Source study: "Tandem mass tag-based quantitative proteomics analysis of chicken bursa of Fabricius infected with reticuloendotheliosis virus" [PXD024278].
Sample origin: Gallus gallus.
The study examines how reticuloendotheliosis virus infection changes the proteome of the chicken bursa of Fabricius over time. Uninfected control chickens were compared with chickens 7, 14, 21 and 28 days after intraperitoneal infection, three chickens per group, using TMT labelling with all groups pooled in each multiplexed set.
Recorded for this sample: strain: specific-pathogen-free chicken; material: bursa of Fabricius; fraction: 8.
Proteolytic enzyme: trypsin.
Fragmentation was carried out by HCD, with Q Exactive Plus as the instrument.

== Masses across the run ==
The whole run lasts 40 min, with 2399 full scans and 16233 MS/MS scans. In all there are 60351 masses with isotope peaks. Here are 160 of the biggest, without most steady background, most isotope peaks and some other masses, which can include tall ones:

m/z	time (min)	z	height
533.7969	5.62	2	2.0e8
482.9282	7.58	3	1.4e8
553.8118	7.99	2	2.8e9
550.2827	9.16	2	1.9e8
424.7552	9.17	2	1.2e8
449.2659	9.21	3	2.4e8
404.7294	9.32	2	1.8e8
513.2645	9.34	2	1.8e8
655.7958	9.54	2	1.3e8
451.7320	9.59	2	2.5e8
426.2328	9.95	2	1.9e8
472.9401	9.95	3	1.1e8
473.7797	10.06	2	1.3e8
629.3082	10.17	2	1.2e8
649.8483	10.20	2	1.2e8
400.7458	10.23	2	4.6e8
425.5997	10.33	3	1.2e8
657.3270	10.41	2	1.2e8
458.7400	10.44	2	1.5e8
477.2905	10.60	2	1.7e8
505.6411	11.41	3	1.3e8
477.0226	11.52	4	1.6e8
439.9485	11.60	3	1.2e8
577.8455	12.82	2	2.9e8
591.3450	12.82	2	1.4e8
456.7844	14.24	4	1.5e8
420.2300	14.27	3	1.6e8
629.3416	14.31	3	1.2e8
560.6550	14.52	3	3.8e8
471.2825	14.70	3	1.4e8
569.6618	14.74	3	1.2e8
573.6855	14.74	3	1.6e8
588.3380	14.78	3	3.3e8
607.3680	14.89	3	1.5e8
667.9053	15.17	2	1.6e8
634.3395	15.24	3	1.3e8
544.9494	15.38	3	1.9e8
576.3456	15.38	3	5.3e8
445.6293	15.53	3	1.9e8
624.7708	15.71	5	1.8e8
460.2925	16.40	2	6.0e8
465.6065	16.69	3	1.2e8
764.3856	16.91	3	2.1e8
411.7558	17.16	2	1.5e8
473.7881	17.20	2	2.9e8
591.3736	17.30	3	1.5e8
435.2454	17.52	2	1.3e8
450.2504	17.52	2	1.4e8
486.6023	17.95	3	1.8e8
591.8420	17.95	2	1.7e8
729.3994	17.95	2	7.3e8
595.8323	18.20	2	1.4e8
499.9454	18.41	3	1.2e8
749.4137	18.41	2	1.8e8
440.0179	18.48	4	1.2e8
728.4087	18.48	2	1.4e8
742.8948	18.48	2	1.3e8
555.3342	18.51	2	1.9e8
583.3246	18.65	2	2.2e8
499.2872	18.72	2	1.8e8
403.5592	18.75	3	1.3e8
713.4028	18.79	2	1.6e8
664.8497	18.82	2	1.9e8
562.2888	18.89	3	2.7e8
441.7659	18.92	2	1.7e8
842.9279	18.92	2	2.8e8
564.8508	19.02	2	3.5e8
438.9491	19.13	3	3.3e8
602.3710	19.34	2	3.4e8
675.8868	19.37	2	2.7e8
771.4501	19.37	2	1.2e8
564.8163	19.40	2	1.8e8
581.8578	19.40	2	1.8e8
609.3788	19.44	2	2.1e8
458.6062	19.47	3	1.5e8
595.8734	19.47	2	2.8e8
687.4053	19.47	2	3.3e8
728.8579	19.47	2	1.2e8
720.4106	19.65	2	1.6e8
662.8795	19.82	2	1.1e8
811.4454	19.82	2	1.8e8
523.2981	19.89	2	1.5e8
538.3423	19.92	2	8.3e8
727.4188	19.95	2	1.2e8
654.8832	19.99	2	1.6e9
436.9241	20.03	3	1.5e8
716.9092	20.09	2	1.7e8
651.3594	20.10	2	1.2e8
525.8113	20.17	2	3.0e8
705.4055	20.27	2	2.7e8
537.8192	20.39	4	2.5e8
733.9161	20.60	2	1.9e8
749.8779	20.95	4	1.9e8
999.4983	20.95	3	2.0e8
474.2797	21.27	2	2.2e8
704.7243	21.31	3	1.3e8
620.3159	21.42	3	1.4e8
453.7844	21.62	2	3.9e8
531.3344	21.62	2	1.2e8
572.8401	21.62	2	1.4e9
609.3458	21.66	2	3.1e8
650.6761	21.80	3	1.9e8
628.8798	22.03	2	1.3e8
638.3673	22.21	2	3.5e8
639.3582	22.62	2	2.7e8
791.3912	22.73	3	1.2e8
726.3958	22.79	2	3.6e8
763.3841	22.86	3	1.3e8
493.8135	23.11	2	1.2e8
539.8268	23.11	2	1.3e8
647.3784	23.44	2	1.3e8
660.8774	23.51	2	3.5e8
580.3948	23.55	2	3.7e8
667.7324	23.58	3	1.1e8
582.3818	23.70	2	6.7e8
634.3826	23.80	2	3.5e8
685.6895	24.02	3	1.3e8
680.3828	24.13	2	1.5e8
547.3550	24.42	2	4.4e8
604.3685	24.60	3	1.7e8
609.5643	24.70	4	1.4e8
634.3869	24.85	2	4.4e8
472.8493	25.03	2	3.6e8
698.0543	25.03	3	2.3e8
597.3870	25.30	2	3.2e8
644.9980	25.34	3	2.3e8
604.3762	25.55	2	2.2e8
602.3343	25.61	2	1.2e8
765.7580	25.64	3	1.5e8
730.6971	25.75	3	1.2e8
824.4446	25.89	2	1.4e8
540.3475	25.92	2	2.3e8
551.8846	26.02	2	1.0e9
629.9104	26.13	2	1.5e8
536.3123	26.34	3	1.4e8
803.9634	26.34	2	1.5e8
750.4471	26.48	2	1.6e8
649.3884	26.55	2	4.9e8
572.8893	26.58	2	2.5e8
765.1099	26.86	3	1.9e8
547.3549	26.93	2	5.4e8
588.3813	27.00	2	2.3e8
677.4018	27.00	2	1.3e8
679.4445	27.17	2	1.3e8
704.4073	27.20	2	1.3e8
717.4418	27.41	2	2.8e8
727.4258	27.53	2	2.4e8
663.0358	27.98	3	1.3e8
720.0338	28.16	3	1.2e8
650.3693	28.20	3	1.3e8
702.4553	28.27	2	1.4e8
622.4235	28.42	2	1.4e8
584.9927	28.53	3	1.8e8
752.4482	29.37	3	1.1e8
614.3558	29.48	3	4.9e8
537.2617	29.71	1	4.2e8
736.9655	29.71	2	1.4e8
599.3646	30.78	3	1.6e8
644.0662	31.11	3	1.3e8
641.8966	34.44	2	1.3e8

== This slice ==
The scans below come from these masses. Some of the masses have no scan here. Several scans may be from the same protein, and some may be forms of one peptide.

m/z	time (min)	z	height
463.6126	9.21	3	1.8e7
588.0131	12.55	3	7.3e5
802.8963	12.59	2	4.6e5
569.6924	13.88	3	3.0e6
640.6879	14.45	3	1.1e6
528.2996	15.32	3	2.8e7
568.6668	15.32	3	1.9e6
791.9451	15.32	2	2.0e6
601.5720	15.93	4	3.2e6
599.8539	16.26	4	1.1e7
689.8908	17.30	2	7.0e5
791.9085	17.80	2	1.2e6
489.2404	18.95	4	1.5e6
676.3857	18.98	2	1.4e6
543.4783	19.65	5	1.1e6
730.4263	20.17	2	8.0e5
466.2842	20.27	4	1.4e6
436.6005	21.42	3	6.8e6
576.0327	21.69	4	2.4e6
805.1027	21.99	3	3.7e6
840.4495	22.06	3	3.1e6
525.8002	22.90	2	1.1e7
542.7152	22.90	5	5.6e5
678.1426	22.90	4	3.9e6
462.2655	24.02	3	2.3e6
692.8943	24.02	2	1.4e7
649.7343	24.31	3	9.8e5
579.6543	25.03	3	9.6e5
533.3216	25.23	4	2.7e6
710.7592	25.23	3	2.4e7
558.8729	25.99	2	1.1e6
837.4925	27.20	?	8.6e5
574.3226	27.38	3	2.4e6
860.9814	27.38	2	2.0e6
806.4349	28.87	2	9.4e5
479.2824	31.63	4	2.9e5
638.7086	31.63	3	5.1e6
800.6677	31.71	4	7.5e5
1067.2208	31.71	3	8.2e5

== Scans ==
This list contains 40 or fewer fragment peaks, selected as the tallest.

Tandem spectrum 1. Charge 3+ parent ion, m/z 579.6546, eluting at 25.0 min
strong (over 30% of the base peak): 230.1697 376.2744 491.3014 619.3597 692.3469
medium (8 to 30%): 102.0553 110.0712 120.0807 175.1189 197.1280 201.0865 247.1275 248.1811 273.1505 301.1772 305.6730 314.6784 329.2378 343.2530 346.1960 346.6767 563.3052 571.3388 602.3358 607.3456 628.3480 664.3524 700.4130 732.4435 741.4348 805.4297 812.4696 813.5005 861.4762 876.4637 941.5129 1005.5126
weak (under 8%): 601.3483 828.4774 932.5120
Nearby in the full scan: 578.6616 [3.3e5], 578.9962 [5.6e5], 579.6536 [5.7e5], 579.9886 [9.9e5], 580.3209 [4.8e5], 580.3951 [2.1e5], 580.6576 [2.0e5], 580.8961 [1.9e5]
Proposed sequence: (+229.16)-IDM(+15.99)SLAELQN(+0.98)K(+229.16) (confidence 0.99)
Protein: BCLAF1 and THRAP3 family member 3 (CXorf23, F1NKX9)
Annotation: {"y1": 376.2744, "y2": 491.3014, "y3": 619.3597, "y4": 732.4435, "b1": 343.2530, "b4": 692.3469, "b5": 805.4297, "b6": 876.4637, "b7": 1005.5126, "y3-H2O": 601.3483, "y3-NH3": 602.3358, "b4-CH4SO": 628.3480, "b5-CH4SO": 741.4348, "b6-CH4SO": 812.4696, "b7-CH4SO": 941.5129, "a4": 664.3524, "internal-AE": 201.0865, "Imm-E": 102.0553, "cleaved tag": 230.1697}

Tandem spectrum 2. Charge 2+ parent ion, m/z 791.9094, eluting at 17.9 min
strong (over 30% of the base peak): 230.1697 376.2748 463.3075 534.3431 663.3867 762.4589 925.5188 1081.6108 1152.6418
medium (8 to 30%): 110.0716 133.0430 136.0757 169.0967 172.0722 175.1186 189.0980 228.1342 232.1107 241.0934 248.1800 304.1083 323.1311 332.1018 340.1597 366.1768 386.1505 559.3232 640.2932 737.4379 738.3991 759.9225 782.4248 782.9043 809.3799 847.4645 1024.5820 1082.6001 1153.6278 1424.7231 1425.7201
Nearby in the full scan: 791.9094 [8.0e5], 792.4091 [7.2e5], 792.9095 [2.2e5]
Proposed sequence: GGGC(+57.02)VAGVYVEASK(+229.16) (confidence 0.99)
Protein: Desmoplakin spectrin-like domain-containing protein (LOC107050955, A0A8V0Y0I0)
Annotation: {"y1": 376.2748, "y2": 463.3075, "y3": 534.3431, "y4": 663.3867, "y5": 762.4589, "y6": 925.5188, "y7": 1024.5820, "y8": 1081.6108, "y9": 1152.6418, "b3": 172.0722, "b4": 332.1018, "b8-H2O": 640.2932, "a4": 304.1083, "p-H2O++": 782.9043, "internal-VAG": 228.1342, "Imm-C(cam)": 133.0430, "Imm-Y": 136.0757, "cleaved tag": 230.1697}

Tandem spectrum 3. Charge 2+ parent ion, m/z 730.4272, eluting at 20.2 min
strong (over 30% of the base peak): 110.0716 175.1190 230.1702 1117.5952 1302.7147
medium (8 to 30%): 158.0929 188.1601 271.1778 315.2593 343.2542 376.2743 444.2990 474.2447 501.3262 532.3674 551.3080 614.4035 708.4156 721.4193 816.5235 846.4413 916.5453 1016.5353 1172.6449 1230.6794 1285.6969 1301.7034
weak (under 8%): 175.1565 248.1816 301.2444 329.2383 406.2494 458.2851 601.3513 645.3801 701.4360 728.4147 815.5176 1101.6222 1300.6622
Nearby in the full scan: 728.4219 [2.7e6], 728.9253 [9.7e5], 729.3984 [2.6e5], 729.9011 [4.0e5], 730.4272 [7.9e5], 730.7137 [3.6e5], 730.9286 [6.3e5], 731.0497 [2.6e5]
Proposed sequence: (+229.16)-LTGLSQSNAALR (confidence 0.99)
Protein: Golgin A3 (GOLGA3, A0A8V0ZGC2)
Annotation: {"y1": 175.1190, "y8": 846.4413, "y10": 1016.5353, "y11": 1117.5952, "b1": 343.2542, "b2": 444.2990, "b3": 501.3262, "b4": 614.4035, "b5": 701.4360, "b7": 916.5453, "b9": 1101.6222, "b10": 1172.6449, "y1-NH3": 158.0929, "y2-NH3": 271.1778, "a1": 315.2593, "p-H2O++": 721.4193, "cleaved tag": 230.1702}

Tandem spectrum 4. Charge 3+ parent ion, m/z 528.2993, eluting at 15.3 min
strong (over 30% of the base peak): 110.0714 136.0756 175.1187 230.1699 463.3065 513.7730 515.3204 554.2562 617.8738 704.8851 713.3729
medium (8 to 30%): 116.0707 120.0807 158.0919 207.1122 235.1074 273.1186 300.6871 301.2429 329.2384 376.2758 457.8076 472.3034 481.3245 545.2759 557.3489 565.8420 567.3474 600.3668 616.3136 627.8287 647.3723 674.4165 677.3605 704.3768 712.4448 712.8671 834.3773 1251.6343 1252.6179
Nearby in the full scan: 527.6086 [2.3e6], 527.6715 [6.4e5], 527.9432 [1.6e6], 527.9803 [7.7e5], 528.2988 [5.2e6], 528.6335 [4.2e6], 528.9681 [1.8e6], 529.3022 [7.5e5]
Proposed sequence: (+229.16)-VIDK(+229.16)DTYDR (confidence 0.99)
Protein: Desmoplakin spectrin-like domain-containing protein (LOC107050955, A0A8V0Y0I0)
Annotation: {"y1": 175.1187, "y4": 554.2562, "y6++": 513.7730, "y8++": 627.8287, "b1": 329.2384, "b3": 557.3489, "b4++": 457.8076, "b5++": 515.3204, "b6++": 565.8420, "b7++": 647.3723, "b8++": 704.8851, "y1-NH3": 158.0919, "y2-NH3": 273.1186, "a1": 301.2429, "Imm-Y": 136.0756, "cleaved tag": 230.1699}

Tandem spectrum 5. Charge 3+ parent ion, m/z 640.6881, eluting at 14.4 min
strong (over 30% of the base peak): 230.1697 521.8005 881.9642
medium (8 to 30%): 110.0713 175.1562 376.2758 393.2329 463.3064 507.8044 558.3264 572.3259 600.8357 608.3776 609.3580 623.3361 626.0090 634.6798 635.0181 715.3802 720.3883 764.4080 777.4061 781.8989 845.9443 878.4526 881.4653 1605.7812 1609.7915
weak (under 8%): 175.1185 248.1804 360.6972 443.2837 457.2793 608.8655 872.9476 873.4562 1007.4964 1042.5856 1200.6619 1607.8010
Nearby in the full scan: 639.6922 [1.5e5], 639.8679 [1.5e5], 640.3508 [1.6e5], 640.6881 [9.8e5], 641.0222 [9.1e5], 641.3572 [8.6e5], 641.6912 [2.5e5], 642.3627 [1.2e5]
Proposed sequence: (+229.16)-YK(+229.16)YETGPC(+57.02)SK(+229.16) (confidence 0.99)
Protein: Epithelial splicing regulatory protein 2 (ESRP2, Q5ZLR4)
Annotation: {"y1": 376.2758, "y2": 463.3064, "y3": 623.3361, "y4": 720.3883, "y4++": 360.6972, "y5": 777.4061, "y6": 878.4526, "y7": 1007.4964, "y9++": 764.4080, "b1": 393.2329, "b3++": 457.2793, "b4": 1042.5856, "b4++": 521.8005, "b5++": 572.3259, "b6": 1200.6619, "b6++": 600.8357, "p-H2O+++": 634.6798, "p-NH3+++": 635.0181, "cleaved tag": 230.1697}

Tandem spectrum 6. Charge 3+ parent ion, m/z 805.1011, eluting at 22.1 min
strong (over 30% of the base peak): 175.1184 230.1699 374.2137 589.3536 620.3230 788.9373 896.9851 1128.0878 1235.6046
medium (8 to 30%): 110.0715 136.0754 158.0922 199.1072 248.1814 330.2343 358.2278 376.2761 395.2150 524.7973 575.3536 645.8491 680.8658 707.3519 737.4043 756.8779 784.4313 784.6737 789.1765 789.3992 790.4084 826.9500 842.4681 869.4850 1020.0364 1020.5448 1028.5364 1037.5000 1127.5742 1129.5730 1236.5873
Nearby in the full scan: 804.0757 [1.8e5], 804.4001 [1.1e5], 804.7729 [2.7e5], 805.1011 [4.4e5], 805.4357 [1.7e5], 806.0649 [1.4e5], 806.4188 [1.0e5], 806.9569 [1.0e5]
Proposed sequence: (+229.16)-QFDSLK(+229.16)PTGGYITGDQAR with an M+1 precursor (confidence 0.85)
Protein: Intersectin 2 (ITSN2, A0A8V0XZ61)
Annotation: {"y1": 175.1184, "y3": 374.2137, "y10": 1037.5000, "y12": 1235.6046, "y15++": 896.9851, "b1": 358.2278, "b3": 620.3230, "b4": 707.3519, "b6++": 589.3536, "b11++": 826.9500, "b15++": 1020.0364, "y1-NH3": 158.0922, "a1": 330.2343, "internal-PT": 199.1072, "Imm-Y": 136.0754, "cleaved tag": 230.1699, "b15++ M+1": 1020.5448}

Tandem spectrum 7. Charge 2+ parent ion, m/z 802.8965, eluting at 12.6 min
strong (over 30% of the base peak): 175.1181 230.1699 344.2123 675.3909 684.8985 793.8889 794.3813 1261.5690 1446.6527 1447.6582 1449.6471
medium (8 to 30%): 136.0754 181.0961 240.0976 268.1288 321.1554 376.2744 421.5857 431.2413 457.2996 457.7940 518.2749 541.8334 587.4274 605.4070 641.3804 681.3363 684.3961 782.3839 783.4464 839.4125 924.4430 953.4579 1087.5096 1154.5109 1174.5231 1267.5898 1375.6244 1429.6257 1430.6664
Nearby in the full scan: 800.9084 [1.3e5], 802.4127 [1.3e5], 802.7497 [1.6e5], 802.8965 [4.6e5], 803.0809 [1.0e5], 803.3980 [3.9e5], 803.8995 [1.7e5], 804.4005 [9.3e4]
Proposed sequence: (+229.16)-NSSYTGNSNLYR (confidence 0.99)
Protein: Zinc finger protein 217 (LOC107048990, A0A8V0YZL2)
Annotation: {"y1": 175.1181, "y8": 924.4430, "y9": 1087.5096, "y10": 1174.5231, "y11": 1261.5690, "b1": 344.2123, "b2": 431.2413, "b3": 518.2749, "b4": 681.3363, "b5": 782.3839, "b6": 839.4125, "b7": 953.4579, "b9": 1154.5109, "b10": 1267.5898, "b11": 1430.6664, "y2-NH3": 321.1554, "p-H2O++": 793.8889, "p-NH3++": 794.3813, "Imm-Y": 136.0754, "cleaved tag": 230.1699}

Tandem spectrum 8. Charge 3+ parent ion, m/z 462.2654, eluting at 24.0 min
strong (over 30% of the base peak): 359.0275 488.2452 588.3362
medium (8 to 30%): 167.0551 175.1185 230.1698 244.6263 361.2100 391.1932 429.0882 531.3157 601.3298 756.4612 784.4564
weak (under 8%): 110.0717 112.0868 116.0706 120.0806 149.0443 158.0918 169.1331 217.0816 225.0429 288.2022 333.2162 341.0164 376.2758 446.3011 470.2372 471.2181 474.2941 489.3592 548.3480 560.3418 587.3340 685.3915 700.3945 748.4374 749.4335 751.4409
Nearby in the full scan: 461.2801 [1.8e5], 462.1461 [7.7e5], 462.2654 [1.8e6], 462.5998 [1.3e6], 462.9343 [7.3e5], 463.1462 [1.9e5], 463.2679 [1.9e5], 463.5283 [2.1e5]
Proposed sequence: (+229.16)-MIGGPVLPSER (confidence 0.99)
Protein: Alpha-aminoadipic semialdehyde dehydrogenase (ALDH7A1, A0A8V0X4A6)
Annotation: {"y1": 175.1185, "y3": 391.1932, "y4": 488.2452, "y4++": 244.6263, "y5": 601.3298, "y6": 700.3945, "b1": 361.2100, "b2": 474.2941, "b3": 531.3157, "b4": 588.3362, "b5": 685.3915, "b6": 784.4564, "y1-NH3": 158.0918, "y4-H2O": 470.2372, "y4-NH3": 471.2181, "a1": 333.2162, "a2": 446.3011, "a4": 560.3418, "a6": 756.4612, "internal-SE": 217.0816, "Imm-R-NH3": 112.0868, "cleaved tag": 230.1698}

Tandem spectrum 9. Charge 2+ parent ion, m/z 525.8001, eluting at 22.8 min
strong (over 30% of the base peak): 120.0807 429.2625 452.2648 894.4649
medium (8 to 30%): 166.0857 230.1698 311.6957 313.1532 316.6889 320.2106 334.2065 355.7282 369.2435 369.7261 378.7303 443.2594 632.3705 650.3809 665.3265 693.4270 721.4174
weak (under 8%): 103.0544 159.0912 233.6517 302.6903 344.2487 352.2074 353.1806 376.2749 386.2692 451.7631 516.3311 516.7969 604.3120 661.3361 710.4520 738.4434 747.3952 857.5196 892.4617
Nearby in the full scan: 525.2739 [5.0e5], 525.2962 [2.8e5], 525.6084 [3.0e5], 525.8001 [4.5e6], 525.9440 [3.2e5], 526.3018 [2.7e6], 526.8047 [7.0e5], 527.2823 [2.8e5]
Proposed sequence: not identified

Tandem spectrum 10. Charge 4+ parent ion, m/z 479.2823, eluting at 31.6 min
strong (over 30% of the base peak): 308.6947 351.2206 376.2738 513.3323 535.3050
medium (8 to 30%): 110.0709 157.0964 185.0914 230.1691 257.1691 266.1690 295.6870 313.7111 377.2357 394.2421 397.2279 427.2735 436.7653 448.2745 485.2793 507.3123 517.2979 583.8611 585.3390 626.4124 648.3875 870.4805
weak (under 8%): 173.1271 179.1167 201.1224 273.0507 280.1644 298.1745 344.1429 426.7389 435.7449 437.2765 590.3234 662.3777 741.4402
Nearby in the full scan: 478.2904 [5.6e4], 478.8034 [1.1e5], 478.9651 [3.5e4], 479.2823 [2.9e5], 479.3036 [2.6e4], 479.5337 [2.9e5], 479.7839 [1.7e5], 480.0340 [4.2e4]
Proposed sequence: (+229.16)-FASLPSLVEDLHK(+229.16) (confidence 0.99)
Protein: P-type domain-containing protein (GAA2, A0A8V0Z4C3)
Annotation: {"y1": 376.2738, "y2": 513.3323, "y2++": 257.1691, "y3": 626.4124, "y3++": 313.7111, "y4": 741.4402, "y5": 870.4805, "y5++": 435.7449, "y6++": 485.2793, "y8++": 585.3390, "b1": 377.2357, "b2": 448.2745, "b3": 535.3050, "b4": 648.3875, "y5-H2O++": 426.7389, "b3-H2O": 517.2979, "a3": 507.3123, "internal-PS-CO": 157.0964, "internal-SL-CO": 173.1271, "internal-PS": 185.0914, "internal-SL": 201.1224, "internal-SLP-H2O": 280.1644, "internal-SLP": 298.1745, "internal-VED": 344.1429, "Imm-H": 110.0709, "cleaved tag": 230.1691}

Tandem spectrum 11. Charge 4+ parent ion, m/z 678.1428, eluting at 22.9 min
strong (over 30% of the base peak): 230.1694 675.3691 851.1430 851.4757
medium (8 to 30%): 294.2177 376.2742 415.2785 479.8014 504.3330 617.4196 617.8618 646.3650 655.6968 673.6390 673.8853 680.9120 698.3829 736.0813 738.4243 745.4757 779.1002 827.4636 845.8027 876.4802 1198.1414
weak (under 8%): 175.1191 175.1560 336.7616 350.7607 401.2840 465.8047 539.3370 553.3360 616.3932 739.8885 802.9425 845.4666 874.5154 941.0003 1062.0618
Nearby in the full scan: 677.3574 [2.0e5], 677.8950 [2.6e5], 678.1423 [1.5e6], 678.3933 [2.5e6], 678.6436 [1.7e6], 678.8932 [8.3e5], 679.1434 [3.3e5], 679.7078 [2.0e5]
Proposed sequence: (+229.16)-K(+229.16)LEEFEDEK(+229.16)EQLQK(+229.16) (confidence 0.99)
Protein: Golgin A3 (GOLGA3, A0A8V0ZGC2)
Annotation: {"y1": 376.2742, "y2": 504.3330, "y3": 617.4196, "y4": 745.4757, "y5": 874.5154, "y6++": 616.3932, "y7++": 680.9120, "y8++": 738.4243, "y9++": 802.9425, "y10++": 876.4802, "y11++": 941.0003, "y13++": 1062.0618, "b1++": 294.2177, "b2++": 350.7607, "b3++": 415.2785, "b4++": 479.8014, "b5++": 553.3360, "b6++": 617.8618, "b7++": 675.3691, "b8++": 739.8885, "b10+++": 655.6968, "b11+++": 698.3829, "b12+++": 736.0813, "p-H2O++++": 673.6390, "p-NH3++++": 673.8853, "cleaved tag": 230.1694}

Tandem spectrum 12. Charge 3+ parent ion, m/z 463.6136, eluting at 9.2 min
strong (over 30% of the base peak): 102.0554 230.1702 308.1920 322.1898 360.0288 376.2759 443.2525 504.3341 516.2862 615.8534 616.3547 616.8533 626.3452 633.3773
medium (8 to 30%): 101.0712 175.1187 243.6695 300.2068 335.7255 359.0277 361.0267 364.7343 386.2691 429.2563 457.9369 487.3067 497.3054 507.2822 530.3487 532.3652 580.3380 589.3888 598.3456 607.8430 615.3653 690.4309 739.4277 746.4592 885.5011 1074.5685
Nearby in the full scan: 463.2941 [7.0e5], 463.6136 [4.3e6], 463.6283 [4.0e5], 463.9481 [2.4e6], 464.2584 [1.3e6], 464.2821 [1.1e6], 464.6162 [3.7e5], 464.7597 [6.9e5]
Proposed sequence: (+229.16)-RQEIEQK(+229.16) (confidence 0.99)
Protein: Pinin (PNN, E1C2F2)
Annotation: {"y1": 376.2759, "y2": 504.3341, "y3": 633.3773, "y4": 746.4592, "b1": 386.2691, "b3++": 322.1898, "b5": 885.5011, "b5++": 443.2525, "b6++": 507.2822, "y2-NH3": 487.3067, "y3-H2O": 615.3653, "y3-NH3": 616.3547, "b2-NH3": 497.3054, "b3-NH3": 626.3452, "b4-NH3": 739.4277, "p-NH3+++": 457.9369, "Imm-Q": 101.0712, "Imm-E": 102.0554, "cleaved tag": 230.1702}

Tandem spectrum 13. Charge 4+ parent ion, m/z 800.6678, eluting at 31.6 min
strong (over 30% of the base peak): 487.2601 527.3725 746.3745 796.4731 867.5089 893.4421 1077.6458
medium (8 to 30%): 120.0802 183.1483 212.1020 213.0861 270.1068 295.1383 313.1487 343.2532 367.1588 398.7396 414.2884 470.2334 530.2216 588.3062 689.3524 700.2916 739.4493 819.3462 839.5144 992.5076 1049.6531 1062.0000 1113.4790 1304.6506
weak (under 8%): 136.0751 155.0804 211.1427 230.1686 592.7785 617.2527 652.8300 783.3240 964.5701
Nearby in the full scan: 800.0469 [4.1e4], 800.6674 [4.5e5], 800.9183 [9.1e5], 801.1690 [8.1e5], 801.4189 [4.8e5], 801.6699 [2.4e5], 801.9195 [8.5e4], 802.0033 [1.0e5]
Proposed sequence: (+229.16)-LALPDGAPLPPGDYSTTPGGTVFGTTPGGTR (confidence 0.99)
Protein: Eukaryotic translation initiation factor 4E binding protein 1 (EIF4EBP1, A0A8V0ZBV4)
Annotation: {"y5": 487.2601, "y6": 588.3062, "y7": 689.3524, "y8": 746.3745, "y9": 893.4421, "y10": 992.5076, "y14": 1304.6506, "y14++": 652.8300, "y22++": 1062.0000, "b1": 343.2532, "b2": 414.2884, "b3": 527.3725, "b5": 739.4493, "b6": 796.4731, "b7": 867.5089, "b8": 964.5701, "b9": 1077.6458, "y5-NH3": 470.2334, "a7": 839.5144, "a9": 1049.6531, "internal-PG": 155.0804, "internal-LP-CO": 183.1483, "internal-LP": 211.1427, "internal-PGG": 212.1020, "internal-PD": 213.0861, "internal-PDG": 270.1068, "internal-TPGG": 313.1487, "internal-PPGD": 367.1588, "internal-PPGDY": 530.2216, "internal-PPGDYS": 617.2527, "Imm-F": 120.0802, "Imm-Y": 136.0751, "cleaved tag": 230.1686}

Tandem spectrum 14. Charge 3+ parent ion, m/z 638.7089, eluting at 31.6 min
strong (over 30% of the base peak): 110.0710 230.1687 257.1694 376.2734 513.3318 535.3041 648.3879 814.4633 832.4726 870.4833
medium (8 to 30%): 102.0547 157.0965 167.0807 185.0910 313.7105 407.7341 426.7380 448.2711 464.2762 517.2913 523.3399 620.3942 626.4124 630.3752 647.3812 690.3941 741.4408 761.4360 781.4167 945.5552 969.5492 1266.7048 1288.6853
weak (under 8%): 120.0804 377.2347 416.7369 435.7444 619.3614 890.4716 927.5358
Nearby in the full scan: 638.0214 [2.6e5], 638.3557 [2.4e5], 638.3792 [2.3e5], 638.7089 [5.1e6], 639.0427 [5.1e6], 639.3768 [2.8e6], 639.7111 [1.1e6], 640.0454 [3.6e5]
Same neutral mass as scan 10, in a different charge state and at about the same time. The peaks in common include that scan's y1, y2, y2++, y3, y3++, y4, y5 and y5++.
Proposed sequence: (+229.16)-FASLPSLVEDLHK(+229.16) (confidence 0.99)
Protein: P-type domain-containing protein (GAA2, A0A8V0Z4C3)
Annotation: {"y1": 376.2734, "y2": 513.3318, "y2++": 257.1694, "y3": 626.4124, "y3++": 313.7105, "y4": 741.4408, "y5": 870.4833, "y5++": 435.7444, "y6": 969.5492, "b1": 377.2347, "b2": 448.2711, "b3": 535.3041, "b4": 648.3879, "b6": 832.4726, "b7": 945.5552, "b10": 1288.6853, "y5-H2O++": 426.7380, "b3-H2O": 517.2913, "b4-H2O": 630.3752, "b6-H2O": 814.4633, "b7-H2O": 927.5358, "a4": 620.3942, "internal-PS-CO": 157.0965, "internal-PS-H2O": 167.0807, "internal-PS": 185.0910, "Imm-E": 102.0547, "Imm-H": 110.0710, "Imm-F": 120.0804, "cleaved tag": 230.1687}

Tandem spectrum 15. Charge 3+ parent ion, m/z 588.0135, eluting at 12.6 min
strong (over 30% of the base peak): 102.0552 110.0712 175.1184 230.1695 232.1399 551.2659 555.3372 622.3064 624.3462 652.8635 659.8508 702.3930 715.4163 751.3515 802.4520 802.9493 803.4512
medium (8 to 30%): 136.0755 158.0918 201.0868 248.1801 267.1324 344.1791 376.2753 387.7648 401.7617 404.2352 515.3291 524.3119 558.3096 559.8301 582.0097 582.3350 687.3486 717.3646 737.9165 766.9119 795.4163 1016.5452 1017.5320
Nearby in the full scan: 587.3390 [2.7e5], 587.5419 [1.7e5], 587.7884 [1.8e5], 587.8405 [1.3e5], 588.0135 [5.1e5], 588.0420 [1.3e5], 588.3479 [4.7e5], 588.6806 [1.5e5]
Proposed sequence: (+229.16)-K(+229.16)SQGTSAEGVALR (confidence 0.99)
Protein: Golgin A3 (GOLGA3, A0A8V0ZGC2)
Annotation: {"y1": 175.1184, "y5": 515.3291, "y7": 715.4163, "b3++": 401.7617, "b6++": 524.3119, "b7++": 559.8301, "b8++": 624.3462, "b9++": 652.8635, "b10++": 702.3930, "b11++": 737.9165, "y1-NH3": 158.0918, "p-H2O+++": 582.0097, "p-NH3+++": 582.3350, "Imm-E": 102.0552, "cleaved tag": 230.1695}

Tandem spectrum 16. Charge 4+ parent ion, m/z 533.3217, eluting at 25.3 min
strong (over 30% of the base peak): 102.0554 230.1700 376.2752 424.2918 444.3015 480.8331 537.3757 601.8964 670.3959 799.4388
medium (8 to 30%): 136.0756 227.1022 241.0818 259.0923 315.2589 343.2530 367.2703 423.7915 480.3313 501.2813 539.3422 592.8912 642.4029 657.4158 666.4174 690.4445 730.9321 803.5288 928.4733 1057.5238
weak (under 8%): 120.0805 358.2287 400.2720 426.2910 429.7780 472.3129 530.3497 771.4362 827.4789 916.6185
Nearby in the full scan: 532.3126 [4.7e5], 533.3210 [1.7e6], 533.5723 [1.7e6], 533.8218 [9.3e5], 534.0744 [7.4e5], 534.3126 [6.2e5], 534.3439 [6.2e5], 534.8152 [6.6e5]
Proposed sequence: (+229.16)-LTPEEEEILNK(+229.16)K(+229.16) (confidence 0.99)
Protein: 40S ribosomal protein S8 (RPS8, A0A8V1A8R2)
Annotation: {"y1": 376.2752, "y2++": 367.2703, "y3++": 424.2918, "y4++": 480.8331, "y5++": 537.3757, "y6++": 601.8964, "y7++": 666.4174, "y8++": 730.9321, "b1": 343.2530, "b2": 444.3015, "b4": 670.3959, "b5": 799.4388, "b6": 928.4733, "b7": 1057.5238, "y6-H2O++": 592.8912, "y7-H2O++": 657.4158, "b2-H2O": 426.2910, "a1": 315.2589, "a4": 642.4029, "internal-PE": 227.1022, "internal-EE-H2O": 241.0818, "internal-EE": 259.0923, "Imm-E": 102.0554, "cleaved tag": 230.1700}

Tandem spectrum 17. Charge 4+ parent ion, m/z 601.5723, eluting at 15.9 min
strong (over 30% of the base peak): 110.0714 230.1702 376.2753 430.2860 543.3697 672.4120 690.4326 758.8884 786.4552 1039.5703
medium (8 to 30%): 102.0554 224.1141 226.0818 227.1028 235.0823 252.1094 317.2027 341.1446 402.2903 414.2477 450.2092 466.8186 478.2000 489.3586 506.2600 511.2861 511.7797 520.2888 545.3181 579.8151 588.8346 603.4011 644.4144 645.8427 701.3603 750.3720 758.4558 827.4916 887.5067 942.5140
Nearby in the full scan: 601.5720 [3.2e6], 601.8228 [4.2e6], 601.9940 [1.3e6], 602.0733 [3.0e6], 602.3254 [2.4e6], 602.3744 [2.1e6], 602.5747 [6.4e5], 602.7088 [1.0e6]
Proposed sequence: (+229.16)-SILENTPENHPDHSNLK(+229.16) (confidence 0.99)
Protein: Intersectin 2 (ITSN2, A0A8V0XZ61)
Annotation: {"y1": 376.2753, "y2": 489.3586, "y3": 603.4011, "y4": 690.4326, "y5": 827.4916, "y5++": 414.2477, "y6": 942.5140, "y7": 1039.5703, "y7++": 520.2888, "y9++": 645.8427, "y11++": 758.8884, "y11+++": 506.2600, "b1": 317.2027, "b2": 430.2860, "b3": 543.3697, "b4": 672.4120, "b5": 786.4552, "b6": 887.5067, "y7-H2O++": 511.2861, "y7-NH3++": 511.7797, "y8-H2O++": 579.8151, "y10-H2O++": 701.3603, "y11-NH3++": 750.3720, "a2": 402.2903, "a4": 644.4144, "a5": 758.4558, "internal-NH-CO": 224.1141, "internal-PE": 227.1028, "internal-NH": 252.1094, "internal-PEN": 341.1446, "internal-PENH": 478.2000, "Imm-E": 102.0554, "Imm-H": 110.0714, "cleaved tag": 230.1702}

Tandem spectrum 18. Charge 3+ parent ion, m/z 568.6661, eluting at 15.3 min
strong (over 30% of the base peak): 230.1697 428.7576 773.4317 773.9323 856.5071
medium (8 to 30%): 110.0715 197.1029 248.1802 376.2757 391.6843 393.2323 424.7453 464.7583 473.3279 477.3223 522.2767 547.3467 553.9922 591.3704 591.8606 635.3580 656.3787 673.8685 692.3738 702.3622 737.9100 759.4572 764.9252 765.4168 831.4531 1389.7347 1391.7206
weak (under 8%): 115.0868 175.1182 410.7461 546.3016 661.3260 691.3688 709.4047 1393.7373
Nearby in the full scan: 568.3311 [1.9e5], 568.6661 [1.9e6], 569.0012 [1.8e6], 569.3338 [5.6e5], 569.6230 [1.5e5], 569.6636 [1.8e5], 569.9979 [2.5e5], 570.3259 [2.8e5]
Proposed sequence: (+229.16)-YELGRPPANTK(+229.16) (confidence 0.99)
Protein: 40S ribosomal protein S8 (RPS8, A0A8V1A8R2)
Annotation: {"y1": 376.2757, "y2": 477.3223, "y3": 591.3704, "y5": 759.4572, "y6": 856.5071, "y6++": 428.7576, "y9++": 591.8606, "y10++": 656.3787, "b1": 393.2323, "b2": 522.2767, "b3": 635.3580, "b4": 692.3738, "b5++": 424.7453, "b5-NH3": 831.4531, "b6-NH3++": 464.7583, "cleaved tag": 230.1697}

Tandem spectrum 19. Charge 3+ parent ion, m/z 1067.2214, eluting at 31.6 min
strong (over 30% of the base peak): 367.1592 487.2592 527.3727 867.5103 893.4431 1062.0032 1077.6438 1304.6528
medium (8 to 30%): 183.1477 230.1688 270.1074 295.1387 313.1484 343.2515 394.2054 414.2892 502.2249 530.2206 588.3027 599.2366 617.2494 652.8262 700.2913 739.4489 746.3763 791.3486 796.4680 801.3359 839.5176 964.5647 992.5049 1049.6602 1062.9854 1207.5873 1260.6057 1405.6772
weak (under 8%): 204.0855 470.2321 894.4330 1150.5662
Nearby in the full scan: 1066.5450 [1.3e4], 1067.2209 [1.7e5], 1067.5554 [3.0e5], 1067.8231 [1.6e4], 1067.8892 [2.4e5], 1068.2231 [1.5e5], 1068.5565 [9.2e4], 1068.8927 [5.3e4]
The same neutral mass as scan 13, in a different charge state and at about the same time. The peaks in common include that scan's y5, y6, y8, y9, y10, y14, y14++ and y22++.
Proposed sequence: (+229.16)-LALPDGAPLPPGDYSTTPGGTVFGTTPGGTR (confidence 0.99)
Protein: Eukaryotic translation initiation factor 4E binding protein 1 (EIF4EBP1, A0A8V0ZBV4)
Annotation: {"y5": 487.2592, "y6": 588.3027, "y8": 746.3763, "y9": 893.4431, "y10": 992.5049, "y12": 1150.5662, "y13": 1207.5873, "y14": 1304.6528, "y14++": 652.8262, "y15": 1405.6772, "y22++": 1062.0032, "b1": 343.2515, "b2": 414.2892, "b3": 527.3727, "b5": 739.4489, "b6": 796.4680, "b7": 867.5103, "b8": 964.5647, "b9": 1077.6438, "y5-NH3": 470.2321, "a7": 839.5176, "internal-PDG": 270.1074, "internal-TPGG": 313.1484, "internal-PPGD": 367.1592, "internal-PPGDY": 530.2206, "internal-PPGDYS": 617.2494, "cleaved tag": 230.1688}

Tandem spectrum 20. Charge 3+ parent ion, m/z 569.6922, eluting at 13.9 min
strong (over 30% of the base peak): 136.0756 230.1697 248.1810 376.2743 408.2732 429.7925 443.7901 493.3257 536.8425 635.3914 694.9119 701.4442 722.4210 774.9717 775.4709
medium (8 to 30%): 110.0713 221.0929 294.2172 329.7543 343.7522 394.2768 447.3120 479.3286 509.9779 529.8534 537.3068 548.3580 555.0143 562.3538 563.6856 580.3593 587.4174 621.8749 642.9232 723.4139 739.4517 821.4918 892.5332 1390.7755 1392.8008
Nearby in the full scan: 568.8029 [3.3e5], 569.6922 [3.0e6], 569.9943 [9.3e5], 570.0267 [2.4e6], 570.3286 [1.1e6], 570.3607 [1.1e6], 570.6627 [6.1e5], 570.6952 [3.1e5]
Proposed sequence: (+229.16)-K(+229.16)VEAVSSTAK(+229.16) (confidence 0.99)
Protein: Deubiquitinating protein VCPIP1 (VCPIP1, A0A8V0X7P8)
Annotation: {"y1": 376.2743, "y2": 447.3120, "y3": 548.3580, "y4": 635.3914, "y5": 722.4210, "y6": 821.4918, "y7": 892.5332, "b1++": 294.2172, "b2++": 343.7522, "b3++": 408.2732, "b4++": 443.7901, "b5++": 493.3257, "b6++": 536.8425, "b7++": 580.3593, "b8-H2O++": 621.8749, "p-H2O+++": 563.6856, "cleaved tag": 230.1697}

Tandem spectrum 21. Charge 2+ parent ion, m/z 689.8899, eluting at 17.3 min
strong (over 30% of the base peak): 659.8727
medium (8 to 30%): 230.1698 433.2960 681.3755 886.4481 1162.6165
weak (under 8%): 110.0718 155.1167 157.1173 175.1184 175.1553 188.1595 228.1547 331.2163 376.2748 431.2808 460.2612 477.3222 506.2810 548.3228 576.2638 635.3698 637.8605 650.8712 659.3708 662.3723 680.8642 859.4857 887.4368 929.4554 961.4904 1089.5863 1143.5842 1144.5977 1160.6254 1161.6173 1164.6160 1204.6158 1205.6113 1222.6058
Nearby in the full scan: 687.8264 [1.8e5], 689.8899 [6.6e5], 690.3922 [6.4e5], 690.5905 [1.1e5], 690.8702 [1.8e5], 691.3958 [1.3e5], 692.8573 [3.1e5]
Proposed sequence: unknown

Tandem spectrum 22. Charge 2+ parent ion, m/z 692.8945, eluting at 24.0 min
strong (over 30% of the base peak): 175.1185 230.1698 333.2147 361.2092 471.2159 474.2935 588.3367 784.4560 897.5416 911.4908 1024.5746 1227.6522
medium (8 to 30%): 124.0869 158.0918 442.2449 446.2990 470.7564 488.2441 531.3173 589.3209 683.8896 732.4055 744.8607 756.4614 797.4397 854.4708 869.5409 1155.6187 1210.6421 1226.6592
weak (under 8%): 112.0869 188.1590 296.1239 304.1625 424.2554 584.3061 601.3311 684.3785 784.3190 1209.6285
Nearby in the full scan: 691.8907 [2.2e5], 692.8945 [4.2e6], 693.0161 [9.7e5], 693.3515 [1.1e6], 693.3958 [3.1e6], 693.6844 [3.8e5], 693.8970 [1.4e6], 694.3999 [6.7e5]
Same neutral mass as scan 8, at another charge and at about the same time. Recurring here: scan 8's b1, b2, b3, b4, b6, y1, y4 and y5.
Proposed sequence: (+229.16)-MIGGPVLPSER (confidence 0.99)
Protein: Alpha-aminoadipic semialdehyde dehydrogenase (ALDH7A1, A0A8V0X4A6)
Annotation: {"y1": 175.1185, "y2": 304.1625, "y4": 488.2441, "y5": 601.3311, "y8": 854.4708, "y9": 911.4908, "y10": 1024.5746, "b1": 361.2092, "b2": 474.2935, "b3": 531.3173, "b4": 588.3367, "b6": 784.4560, "b7": 897.5416, "y1-NH3": 158.0918, "y4-NH3": 471.2159, "y5-NH3": 584.3061, "a1": 333.2147, "a2": 446.2990, "a6": 756.4614, "a7": 869.5409, "p-H2O++": 683.8896, "p-NH3++": 684.3785, "Imm-R-NH3": 112.0869, "cleaved tag": 230.1698}

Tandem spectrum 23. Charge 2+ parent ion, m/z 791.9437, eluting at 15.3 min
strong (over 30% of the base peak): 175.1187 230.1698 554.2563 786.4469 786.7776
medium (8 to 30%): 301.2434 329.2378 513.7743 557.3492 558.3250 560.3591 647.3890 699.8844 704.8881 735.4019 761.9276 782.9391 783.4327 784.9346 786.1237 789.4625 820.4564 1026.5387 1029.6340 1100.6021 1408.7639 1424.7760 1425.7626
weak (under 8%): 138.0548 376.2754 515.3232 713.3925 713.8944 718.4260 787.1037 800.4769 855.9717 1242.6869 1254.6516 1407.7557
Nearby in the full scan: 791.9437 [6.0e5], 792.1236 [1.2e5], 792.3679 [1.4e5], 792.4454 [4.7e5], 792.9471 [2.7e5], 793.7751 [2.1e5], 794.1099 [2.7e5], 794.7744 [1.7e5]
The same neutral mass as scan 4, in a different charge state and at about the same time. Shared peaks include scan 4's b1, b3, b5++, b8++, y1, y4 and y6++.
Proposed sequence: (+229.16)-VIDK(+229.16)DTYDR (confidence 0.95)
Protein: Desmoplakin spectrin-like domain-containing protein (LOC107050955, A0A8V0Y0I0)
Annotation: {"y1": 175.1187, "y4": 554.2563, "y6": 1026.5387, "y6++": 513.7743, "y8": 1254.6516, "b1": 329.2378, "b3": 557.3492, "b5": 1029.6340, "b5++": 515.3232, "b8": 1408.7639, "b8++": 704.8881, "a1": 301.2434, "p-H2O++": 782.9391, "p-NH3++": 783.4327, "cleaved tag": 230.1698}

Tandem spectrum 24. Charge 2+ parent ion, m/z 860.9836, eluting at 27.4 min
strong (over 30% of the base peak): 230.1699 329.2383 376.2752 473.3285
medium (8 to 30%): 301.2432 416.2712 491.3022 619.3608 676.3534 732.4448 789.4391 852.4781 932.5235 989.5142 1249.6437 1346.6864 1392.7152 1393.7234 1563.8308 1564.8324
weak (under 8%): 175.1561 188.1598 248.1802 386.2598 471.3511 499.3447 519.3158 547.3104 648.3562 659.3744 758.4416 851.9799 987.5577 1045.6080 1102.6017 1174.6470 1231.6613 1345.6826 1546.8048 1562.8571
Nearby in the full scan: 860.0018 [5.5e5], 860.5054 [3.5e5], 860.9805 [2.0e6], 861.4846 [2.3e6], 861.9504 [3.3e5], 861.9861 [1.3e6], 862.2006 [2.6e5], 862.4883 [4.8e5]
Relative to scan 1, the neutral mass is about 15.99 Da lighter. The peaks in common include scan 1's y1, y2, y3 and y4. Shifted by that mass: scan 1's b4 to 676.3534, b5 to 789.4391, b7 to 989.5142.
Proposed sequence: (+229.16)-IDMSLAELQN(+0.98)K(+229.16) (confidence 0.99)
Protein: BCLAF1 and THRAP3 family member 3 (CXorf23, F1NKX9)
Annotation: {"y1": 376.2752, "y2": 491.3022, "y3": 619.3608, "y4": 732.4448, "y6": 932.5235, "y7": 1045.6080, "b4": 676.3534, "b5": 789.4391, "b7": 989.5142, "b8": 1102.6017, "b10": 1345.6826, "a4": 648.3562, "p-H2O++": 851.9799, "cleaved tag": 230.1699, "p-H2O++ M+1": 852.4781, "b10 M+1": 1346.6864}

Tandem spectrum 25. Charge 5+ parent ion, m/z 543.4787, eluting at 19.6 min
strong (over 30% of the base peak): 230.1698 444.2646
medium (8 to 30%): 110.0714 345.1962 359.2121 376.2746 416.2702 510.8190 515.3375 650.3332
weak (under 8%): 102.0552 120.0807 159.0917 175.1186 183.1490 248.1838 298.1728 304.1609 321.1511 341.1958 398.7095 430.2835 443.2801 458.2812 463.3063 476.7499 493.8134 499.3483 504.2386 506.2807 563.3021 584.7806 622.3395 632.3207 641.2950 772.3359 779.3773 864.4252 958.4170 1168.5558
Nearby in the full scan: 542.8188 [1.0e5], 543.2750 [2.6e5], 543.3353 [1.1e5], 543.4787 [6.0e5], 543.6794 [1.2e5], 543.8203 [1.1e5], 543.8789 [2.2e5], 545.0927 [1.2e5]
Proposed sequence: (+229.16)-EFGSVDGEHK(+229.16)PIWMHAEER with an M+1 precursor (confidence 0.99)
Protein: Kinesin light chain (KLC2, A0A8V0Z790)
Annotation: {"y1": 175.1186, "y2": 304.1609, "y4": 504.2386, "y5": 641.2950, "y5++": 321.1511, "y6": 772.3359, "y7": 958.4170, "y9": 1168.5558, "y9++": 584.7806, "b1": 359.2121, "b2": 506.2807, "b3": 563.3021, "b4": 650.3332, "b6": 864.4252, "b4-H2O": 632.3207, "a4": 622.3395, "Imm-E": 102.0552, "Imm-H": 110.0714, "Imm-F": 120.0807, "Imm-W": 159.0917, "cleaved tag": 230.1698}

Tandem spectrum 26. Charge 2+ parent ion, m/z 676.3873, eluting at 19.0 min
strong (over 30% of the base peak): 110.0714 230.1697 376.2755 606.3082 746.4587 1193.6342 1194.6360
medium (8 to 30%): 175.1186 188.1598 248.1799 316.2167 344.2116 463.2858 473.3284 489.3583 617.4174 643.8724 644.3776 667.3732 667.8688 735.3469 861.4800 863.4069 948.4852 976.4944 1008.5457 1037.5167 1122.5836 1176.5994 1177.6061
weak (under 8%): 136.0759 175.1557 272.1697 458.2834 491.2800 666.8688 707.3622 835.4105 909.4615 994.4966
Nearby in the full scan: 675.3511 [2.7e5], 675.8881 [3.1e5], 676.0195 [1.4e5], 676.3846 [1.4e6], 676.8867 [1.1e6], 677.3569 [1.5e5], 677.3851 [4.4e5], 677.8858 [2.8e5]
Proposed sequence: (+229.16)-NFDEQLK(+229.16) (confidence 0.99)
Protein: Rho GTPase-activating protein 35 (ARHGAP35, A0A8V0Y423)
Annotation: {"y1": 376.2755, "y2": 489.3583, "y3": 617.4174, "y4": 746.4587, "y5": 861.4800, "y6": 1008.5457, "b1": 344.2116, "b2": 491.2800, "b3": 606.3082, "b4": 735.3469, "b5": 863.4069, "b6": 976.4944, "a1": 316.2167, "a2": 463.2858, "a5": 835.4105, "p-H2O++": 667.3732, "p-NH3++": 667.8688, "cleaved tag": 230.1697}

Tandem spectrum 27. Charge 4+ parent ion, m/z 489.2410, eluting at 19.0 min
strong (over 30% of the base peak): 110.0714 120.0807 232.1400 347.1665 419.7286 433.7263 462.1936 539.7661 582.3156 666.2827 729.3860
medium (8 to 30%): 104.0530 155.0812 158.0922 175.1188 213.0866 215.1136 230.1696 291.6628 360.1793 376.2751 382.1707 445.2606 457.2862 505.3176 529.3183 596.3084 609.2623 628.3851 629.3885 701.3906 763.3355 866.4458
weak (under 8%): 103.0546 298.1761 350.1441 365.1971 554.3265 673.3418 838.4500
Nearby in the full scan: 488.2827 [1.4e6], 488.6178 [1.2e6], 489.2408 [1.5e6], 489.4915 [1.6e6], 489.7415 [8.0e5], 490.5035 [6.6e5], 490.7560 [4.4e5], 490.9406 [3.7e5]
Proposed sequence: (+229.16)-SQHFHPDLPGFDDGR (confidence 0.99)
Protein: Podocalyxin (PODXL, A0A8V0XU83)
Annotation: {"y1": 175.1188, "y2": 232.1400, "y3": 347.1665, "y4": 462.1936, "y5": 609.2623, "y6": 666.2827, "y7": 763.3355, "y7++": 382.1707, "b2": 445.2606, "b3": 582.3156, "b3++": 291.6628, "b4": 729.3860, "b4++": 365.1971, "b5": 866.4458, "b5++": 433.7263, "b7++": 539.7661, "b7+++": 360.1793, "b8++": 596.3084, "b10++": 673.3418, "y1-NH3": 158.0922, "y2-NH3": 215.1136, "a3": 554.3265, "a4": 701.3906, "a5": 838.4500, "internal-PG": 155.0812, "internal-PD": 213.0866, "internal-HPD": 350.1441, "Imm-H": 110.0714, "Imm-F": 120.0807, "cleaved tag": 230.1696}

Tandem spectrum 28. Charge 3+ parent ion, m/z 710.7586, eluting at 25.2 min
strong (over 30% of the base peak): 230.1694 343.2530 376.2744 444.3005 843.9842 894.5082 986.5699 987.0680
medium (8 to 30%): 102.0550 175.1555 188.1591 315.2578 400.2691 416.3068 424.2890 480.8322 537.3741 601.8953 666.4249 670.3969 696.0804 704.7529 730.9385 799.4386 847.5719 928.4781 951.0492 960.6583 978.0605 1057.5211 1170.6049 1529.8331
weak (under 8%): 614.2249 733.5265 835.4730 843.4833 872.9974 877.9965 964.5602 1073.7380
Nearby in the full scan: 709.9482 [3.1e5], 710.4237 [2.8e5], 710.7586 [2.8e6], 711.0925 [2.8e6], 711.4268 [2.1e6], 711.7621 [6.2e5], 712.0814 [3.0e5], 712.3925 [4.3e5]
Same neutral mass as scan 16, at another charge and at about the same time. Recurring here: that scan's b6, b7, y1, y3++, y4++, y5++, y6++ and y8++.
Proposed sequence: (+229.16)-LTPEEEEILNK(+229.16)K(+229.16) (confidence 0.99)
Protein: 40S ribosomal protein S8 (RPS8, A0A8V1A8R2)
Annotation: {"y1": 376.2744, "y2": 733.5265, "y3": 847.5719, "y3++": 424.2890, "y4": 960.6583, "y4++": 480.8322, "y5": 1073.7380, "y5++": 537.3741, "y6++": 601.8953, "y8++": 730.9385, "y10++": 843.9842, "y11++": 894.5082, "b1": 343.2530, "b2": 444.3005, "b4": 670.3969, "b5": 799.4386, "b6": 928.4781, "b7": 1057.5211, "b8": 1170.6049, "b11++": 877.9965, "y10-NH3++": 835.4730, "a1": 315.2578, "a2": 416.3068, "p-H2O+++": 704.7529, "internal-PEEEE": 614.2249, "Imm-E": 102.0550, "cleaved tag": 230.1694}

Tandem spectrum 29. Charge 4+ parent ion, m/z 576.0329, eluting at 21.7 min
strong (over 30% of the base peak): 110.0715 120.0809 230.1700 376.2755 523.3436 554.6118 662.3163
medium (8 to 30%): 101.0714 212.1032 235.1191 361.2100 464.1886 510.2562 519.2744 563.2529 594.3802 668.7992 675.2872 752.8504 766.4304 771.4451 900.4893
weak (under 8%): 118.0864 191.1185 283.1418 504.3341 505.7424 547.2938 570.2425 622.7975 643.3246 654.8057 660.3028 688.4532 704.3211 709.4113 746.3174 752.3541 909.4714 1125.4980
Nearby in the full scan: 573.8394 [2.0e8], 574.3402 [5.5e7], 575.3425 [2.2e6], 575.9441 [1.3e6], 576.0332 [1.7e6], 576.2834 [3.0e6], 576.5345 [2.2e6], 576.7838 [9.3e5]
Proposed sequence: unassigned

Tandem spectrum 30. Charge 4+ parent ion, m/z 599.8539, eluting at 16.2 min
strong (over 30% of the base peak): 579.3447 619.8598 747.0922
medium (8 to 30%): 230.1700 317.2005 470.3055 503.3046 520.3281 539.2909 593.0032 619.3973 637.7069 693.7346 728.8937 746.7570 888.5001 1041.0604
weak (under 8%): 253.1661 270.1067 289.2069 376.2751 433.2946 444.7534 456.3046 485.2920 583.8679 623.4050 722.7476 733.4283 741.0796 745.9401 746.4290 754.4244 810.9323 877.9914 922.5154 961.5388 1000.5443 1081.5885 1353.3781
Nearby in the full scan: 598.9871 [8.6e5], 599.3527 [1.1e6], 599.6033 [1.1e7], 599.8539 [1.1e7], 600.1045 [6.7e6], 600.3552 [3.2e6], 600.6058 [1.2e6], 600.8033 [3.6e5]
Proposed sequence: none found

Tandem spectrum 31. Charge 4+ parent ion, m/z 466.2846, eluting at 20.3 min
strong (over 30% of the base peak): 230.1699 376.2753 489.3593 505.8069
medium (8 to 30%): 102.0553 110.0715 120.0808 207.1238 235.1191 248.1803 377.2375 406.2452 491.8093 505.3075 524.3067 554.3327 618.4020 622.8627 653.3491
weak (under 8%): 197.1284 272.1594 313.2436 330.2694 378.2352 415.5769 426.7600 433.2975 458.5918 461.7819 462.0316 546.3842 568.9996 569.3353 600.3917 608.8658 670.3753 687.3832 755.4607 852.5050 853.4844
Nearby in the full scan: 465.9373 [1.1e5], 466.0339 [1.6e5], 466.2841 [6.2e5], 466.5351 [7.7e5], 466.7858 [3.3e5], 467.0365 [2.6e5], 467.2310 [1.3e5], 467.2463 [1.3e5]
Proposed sequence: (+229.16)-FFEK(+229.16)PHEIK(+229.16) (confidence 0.99)
Protein: TBC1 domain family member 8B (TBC1D8B, F1NGZ2)
Annotation: {"y1": 376.2753, "y2": 489.3593, "y3": 618.4020, "y4": 755.4607, "y4++": 378.2352, "y5": 852.5050, "y5++": 426.7600, "b1": 377.2375, "b2": 524.3067, "b3": 653.3491, "b4++": 505.8069, "b5++": 554.3327, "b6++": 622.8627, "b6+++": 415.5769, "b7++": 687.3832, "b7+++": 458.5918, "y3-H2O": 600.3917, "p-H2O++++": 461.7819, "p-NH3++++": 462.0316, "internal-PH-CO": 207.1238, "internal-PH": 235.1191, "Imm-E": 102.0553, "Imm-H": 110.0715, "Imm-F": 120.0808, "cleaved tag": 230.1699}

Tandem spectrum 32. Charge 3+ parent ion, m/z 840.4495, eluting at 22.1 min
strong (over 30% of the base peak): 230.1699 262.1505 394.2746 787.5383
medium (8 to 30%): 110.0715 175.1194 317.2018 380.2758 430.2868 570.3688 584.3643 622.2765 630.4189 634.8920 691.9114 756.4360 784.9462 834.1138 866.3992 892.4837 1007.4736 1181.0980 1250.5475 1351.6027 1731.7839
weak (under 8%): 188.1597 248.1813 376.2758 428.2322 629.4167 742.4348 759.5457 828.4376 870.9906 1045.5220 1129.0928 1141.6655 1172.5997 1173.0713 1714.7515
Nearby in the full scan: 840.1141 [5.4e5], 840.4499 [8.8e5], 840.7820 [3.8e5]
Proposed sequence: (+229.16)-SLK(+229.16)PPWTNEGNTISASDSR with an M+1 precursor (confidence 0.99)
Protein: Intersectin 2 (ITSN2, A0A8V0XZ61)
Annotation: {"y1": 175.1194, "y2": 262.1505, "y6": 622.2765, "y10": 1007.4736, "y12": 1250.5475, "y13": 1351.6027, "y16": 1731.7839, "y16++": 866.3992, "b1": 317.2018, "b2": 430.2868, "b3": 787.5383, "b3++": 394.2746, "b6++": 584.3643, "b7++": 634.8920, "b8++": 691.9114, "b9++": 756.4360, "b10++": 784.9462, "b12++": 892.4837, "b17++": 1129.0928, "b18++": 1172.5997, "y16-NH3": 1714.7515, "a3": 759.5457, "p-H2O+++": 834.1138, "cleaved tag": 230.1699}

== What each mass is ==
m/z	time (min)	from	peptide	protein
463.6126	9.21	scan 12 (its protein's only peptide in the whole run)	(+229.16)-RQEIEQK(+229.16)	PNN (rests on one peptide)
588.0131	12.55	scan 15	(+229.16)-K(+229.16)SQGTSAEGVALR	GOLGA3
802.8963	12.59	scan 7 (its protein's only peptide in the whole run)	(+229.16)-NSSYTGNSNLYR	Zinc finger protein 217 (A0A8V0YZL2) (rests on one peptide)
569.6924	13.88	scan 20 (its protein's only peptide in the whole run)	(+229.16)-K(+229.16)VEAVSSTAK(+229.16)	VCPIP1 (rests on one peptide)
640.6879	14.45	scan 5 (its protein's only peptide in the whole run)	(+229.16)-YK(+229.16)YETGPC(+57.02)SK(+229.16)	ESRP2 (rests on one peptide)
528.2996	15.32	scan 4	(+229.16)-VIDK(+229.16)DTYDR	Desmoplakin spectrin-like domain-containing protein (A0A8V0Y0I0)
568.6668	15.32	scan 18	(+229.16)-YELGRPPANTK(+229.16)	RPS8
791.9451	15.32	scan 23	(+229.16)-VIDK(+229.16)DTYDR	Desmoplakin spectrin-like domain-containing protein (A0A8V0Y0I0)
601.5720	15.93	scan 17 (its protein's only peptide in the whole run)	(+229.16)-SILENTPENHPDHSNLK(+229.16)	ITSN2 (rests on one peptide)
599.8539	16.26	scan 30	unlabelled	-
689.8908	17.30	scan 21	unlabelled	-
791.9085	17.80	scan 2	GGGC(+57.02)VAGVYVEASK(+229.16)	Desmoplakin spectrin-like domain-containing protein (A0A8V0Y0I0)
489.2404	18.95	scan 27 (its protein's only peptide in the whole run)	(+229.16)-SQHFHPDLPGFDDGR	PODXL (rests on one peptide)
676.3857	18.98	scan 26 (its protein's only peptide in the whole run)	(+229.16)-NFDEQLK(+229.16)	ARHGAP35 (rests on one peptide)
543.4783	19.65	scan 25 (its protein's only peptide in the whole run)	(+229.16)-EFGSVDGEHK(+229.16)PIWMHAEER with an M+1 precursor	KLC2 (rests on one peptide)
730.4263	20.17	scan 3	(+229.16)-LTGLSQSNAALR	GOLGA3
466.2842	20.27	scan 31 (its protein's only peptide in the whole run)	(+229.16)-FFEK(+229.16)PHEIK(+229.16)	TBC1D8B (rests on one peptide)
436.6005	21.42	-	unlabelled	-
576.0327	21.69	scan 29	unlabelled	-
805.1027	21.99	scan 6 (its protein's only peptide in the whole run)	(+229.16)-QFDSLK(+229.16)PTGGYITGDQAR with an M+1 precursor	ITSN2 (rests on one peptide)
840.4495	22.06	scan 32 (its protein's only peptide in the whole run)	(+229.16)-SLK(+229.16)PPWTNEGNTISASDSR with an M+1 precursor	ITSN2 (rests on one peptide)
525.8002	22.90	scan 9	unlabelled	-
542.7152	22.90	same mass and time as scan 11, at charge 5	(+229.16)-K(+229.16)LEEFEDEK(+229.16)EQLQK(+229.16)	GOLGA3
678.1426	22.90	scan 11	(+229.16)-K(+229.16)LEEFEDEK(+229.16)EQLQK(+229.16)	GOLGA3
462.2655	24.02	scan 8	(+229.16)-MIGGPVLPSER	ALDH7A1
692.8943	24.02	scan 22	(+229.16)-MIGGPVLPSER	ALDH7A1
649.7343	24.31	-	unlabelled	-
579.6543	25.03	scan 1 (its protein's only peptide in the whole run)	(+229.16)-IDM(+15.99)SLAELQN(+0.98)K(+229.16)	CXorf23 (rests on one peptide)
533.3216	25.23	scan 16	(+229.16)-LTPEEEEILNK(+229.16)K(+229.16)	RPS8
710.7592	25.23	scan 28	(+229.16)-LTPEEEEILNK(+229.16)K(+229.16)	RPS8
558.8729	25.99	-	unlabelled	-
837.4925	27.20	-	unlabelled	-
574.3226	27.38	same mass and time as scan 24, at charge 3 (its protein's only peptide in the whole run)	(+229.16)-IDMSLAELQN(+0.98)K(+229.16)	CXorf23 (rests on one peptide)
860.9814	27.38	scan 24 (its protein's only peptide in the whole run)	(+229.16)-IDMSLAELQN(+0.98)K(+229.16)	CXorf23 (rests on one peptide)
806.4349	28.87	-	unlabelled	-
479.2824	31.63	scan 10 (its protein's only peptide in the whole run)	(+229.16)-FASLPSLVEDLHK(+229.16)	GAA2 (rests on one peptide)
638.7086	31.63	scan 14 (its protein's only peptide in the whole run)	(+229.16)-FASLPSLVEDLHK(+229.16)	GAA2 (rests on one peptide)
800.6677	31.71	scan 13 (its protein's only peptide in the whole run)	(+229.16)-LALPDGAPLPPGDYSTTPGGTVFGTTPGGTR	EIF4EBP1 (rests on one peptide)
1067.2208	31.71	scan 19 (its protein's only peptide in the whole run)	(+229.16)-LALPDGAPLPPGDYSTTPGGTVFGTTPGGTR	EIF4EBP1 (rests on one peptide)

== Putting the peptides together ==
- Scans 2, 4 and 23: 2 peptides of Desmoplakin spectrin-like domain-containing protein (LOC107050955, A0A8V0Y0I0). These scans cover residues 1048-1056 and 1406-1419 of its 2615 residues.
- Scans 3, 11 and 15: 3 peptides of Golgin A3 (GOLGA3, A0A8V0ZGC2). These scans cover residues 108-120, 688-701 and 1136-1147 of its 1516 residues.
- Scans 6, 17 and 32: 3 peptides of Intersectin 2 (ITSN2, A0A8V0XZ61). These scans cover residues 29-46, 787-805 and 1411-1427 of its 1744 residues.
- Scans 16, 18 and 28: 2 peptides of 40S ribosomal protein S8 (RPS8, A0A8V1A8R2). These scans cover residues 86-96 and 188-199 of its 267 residues.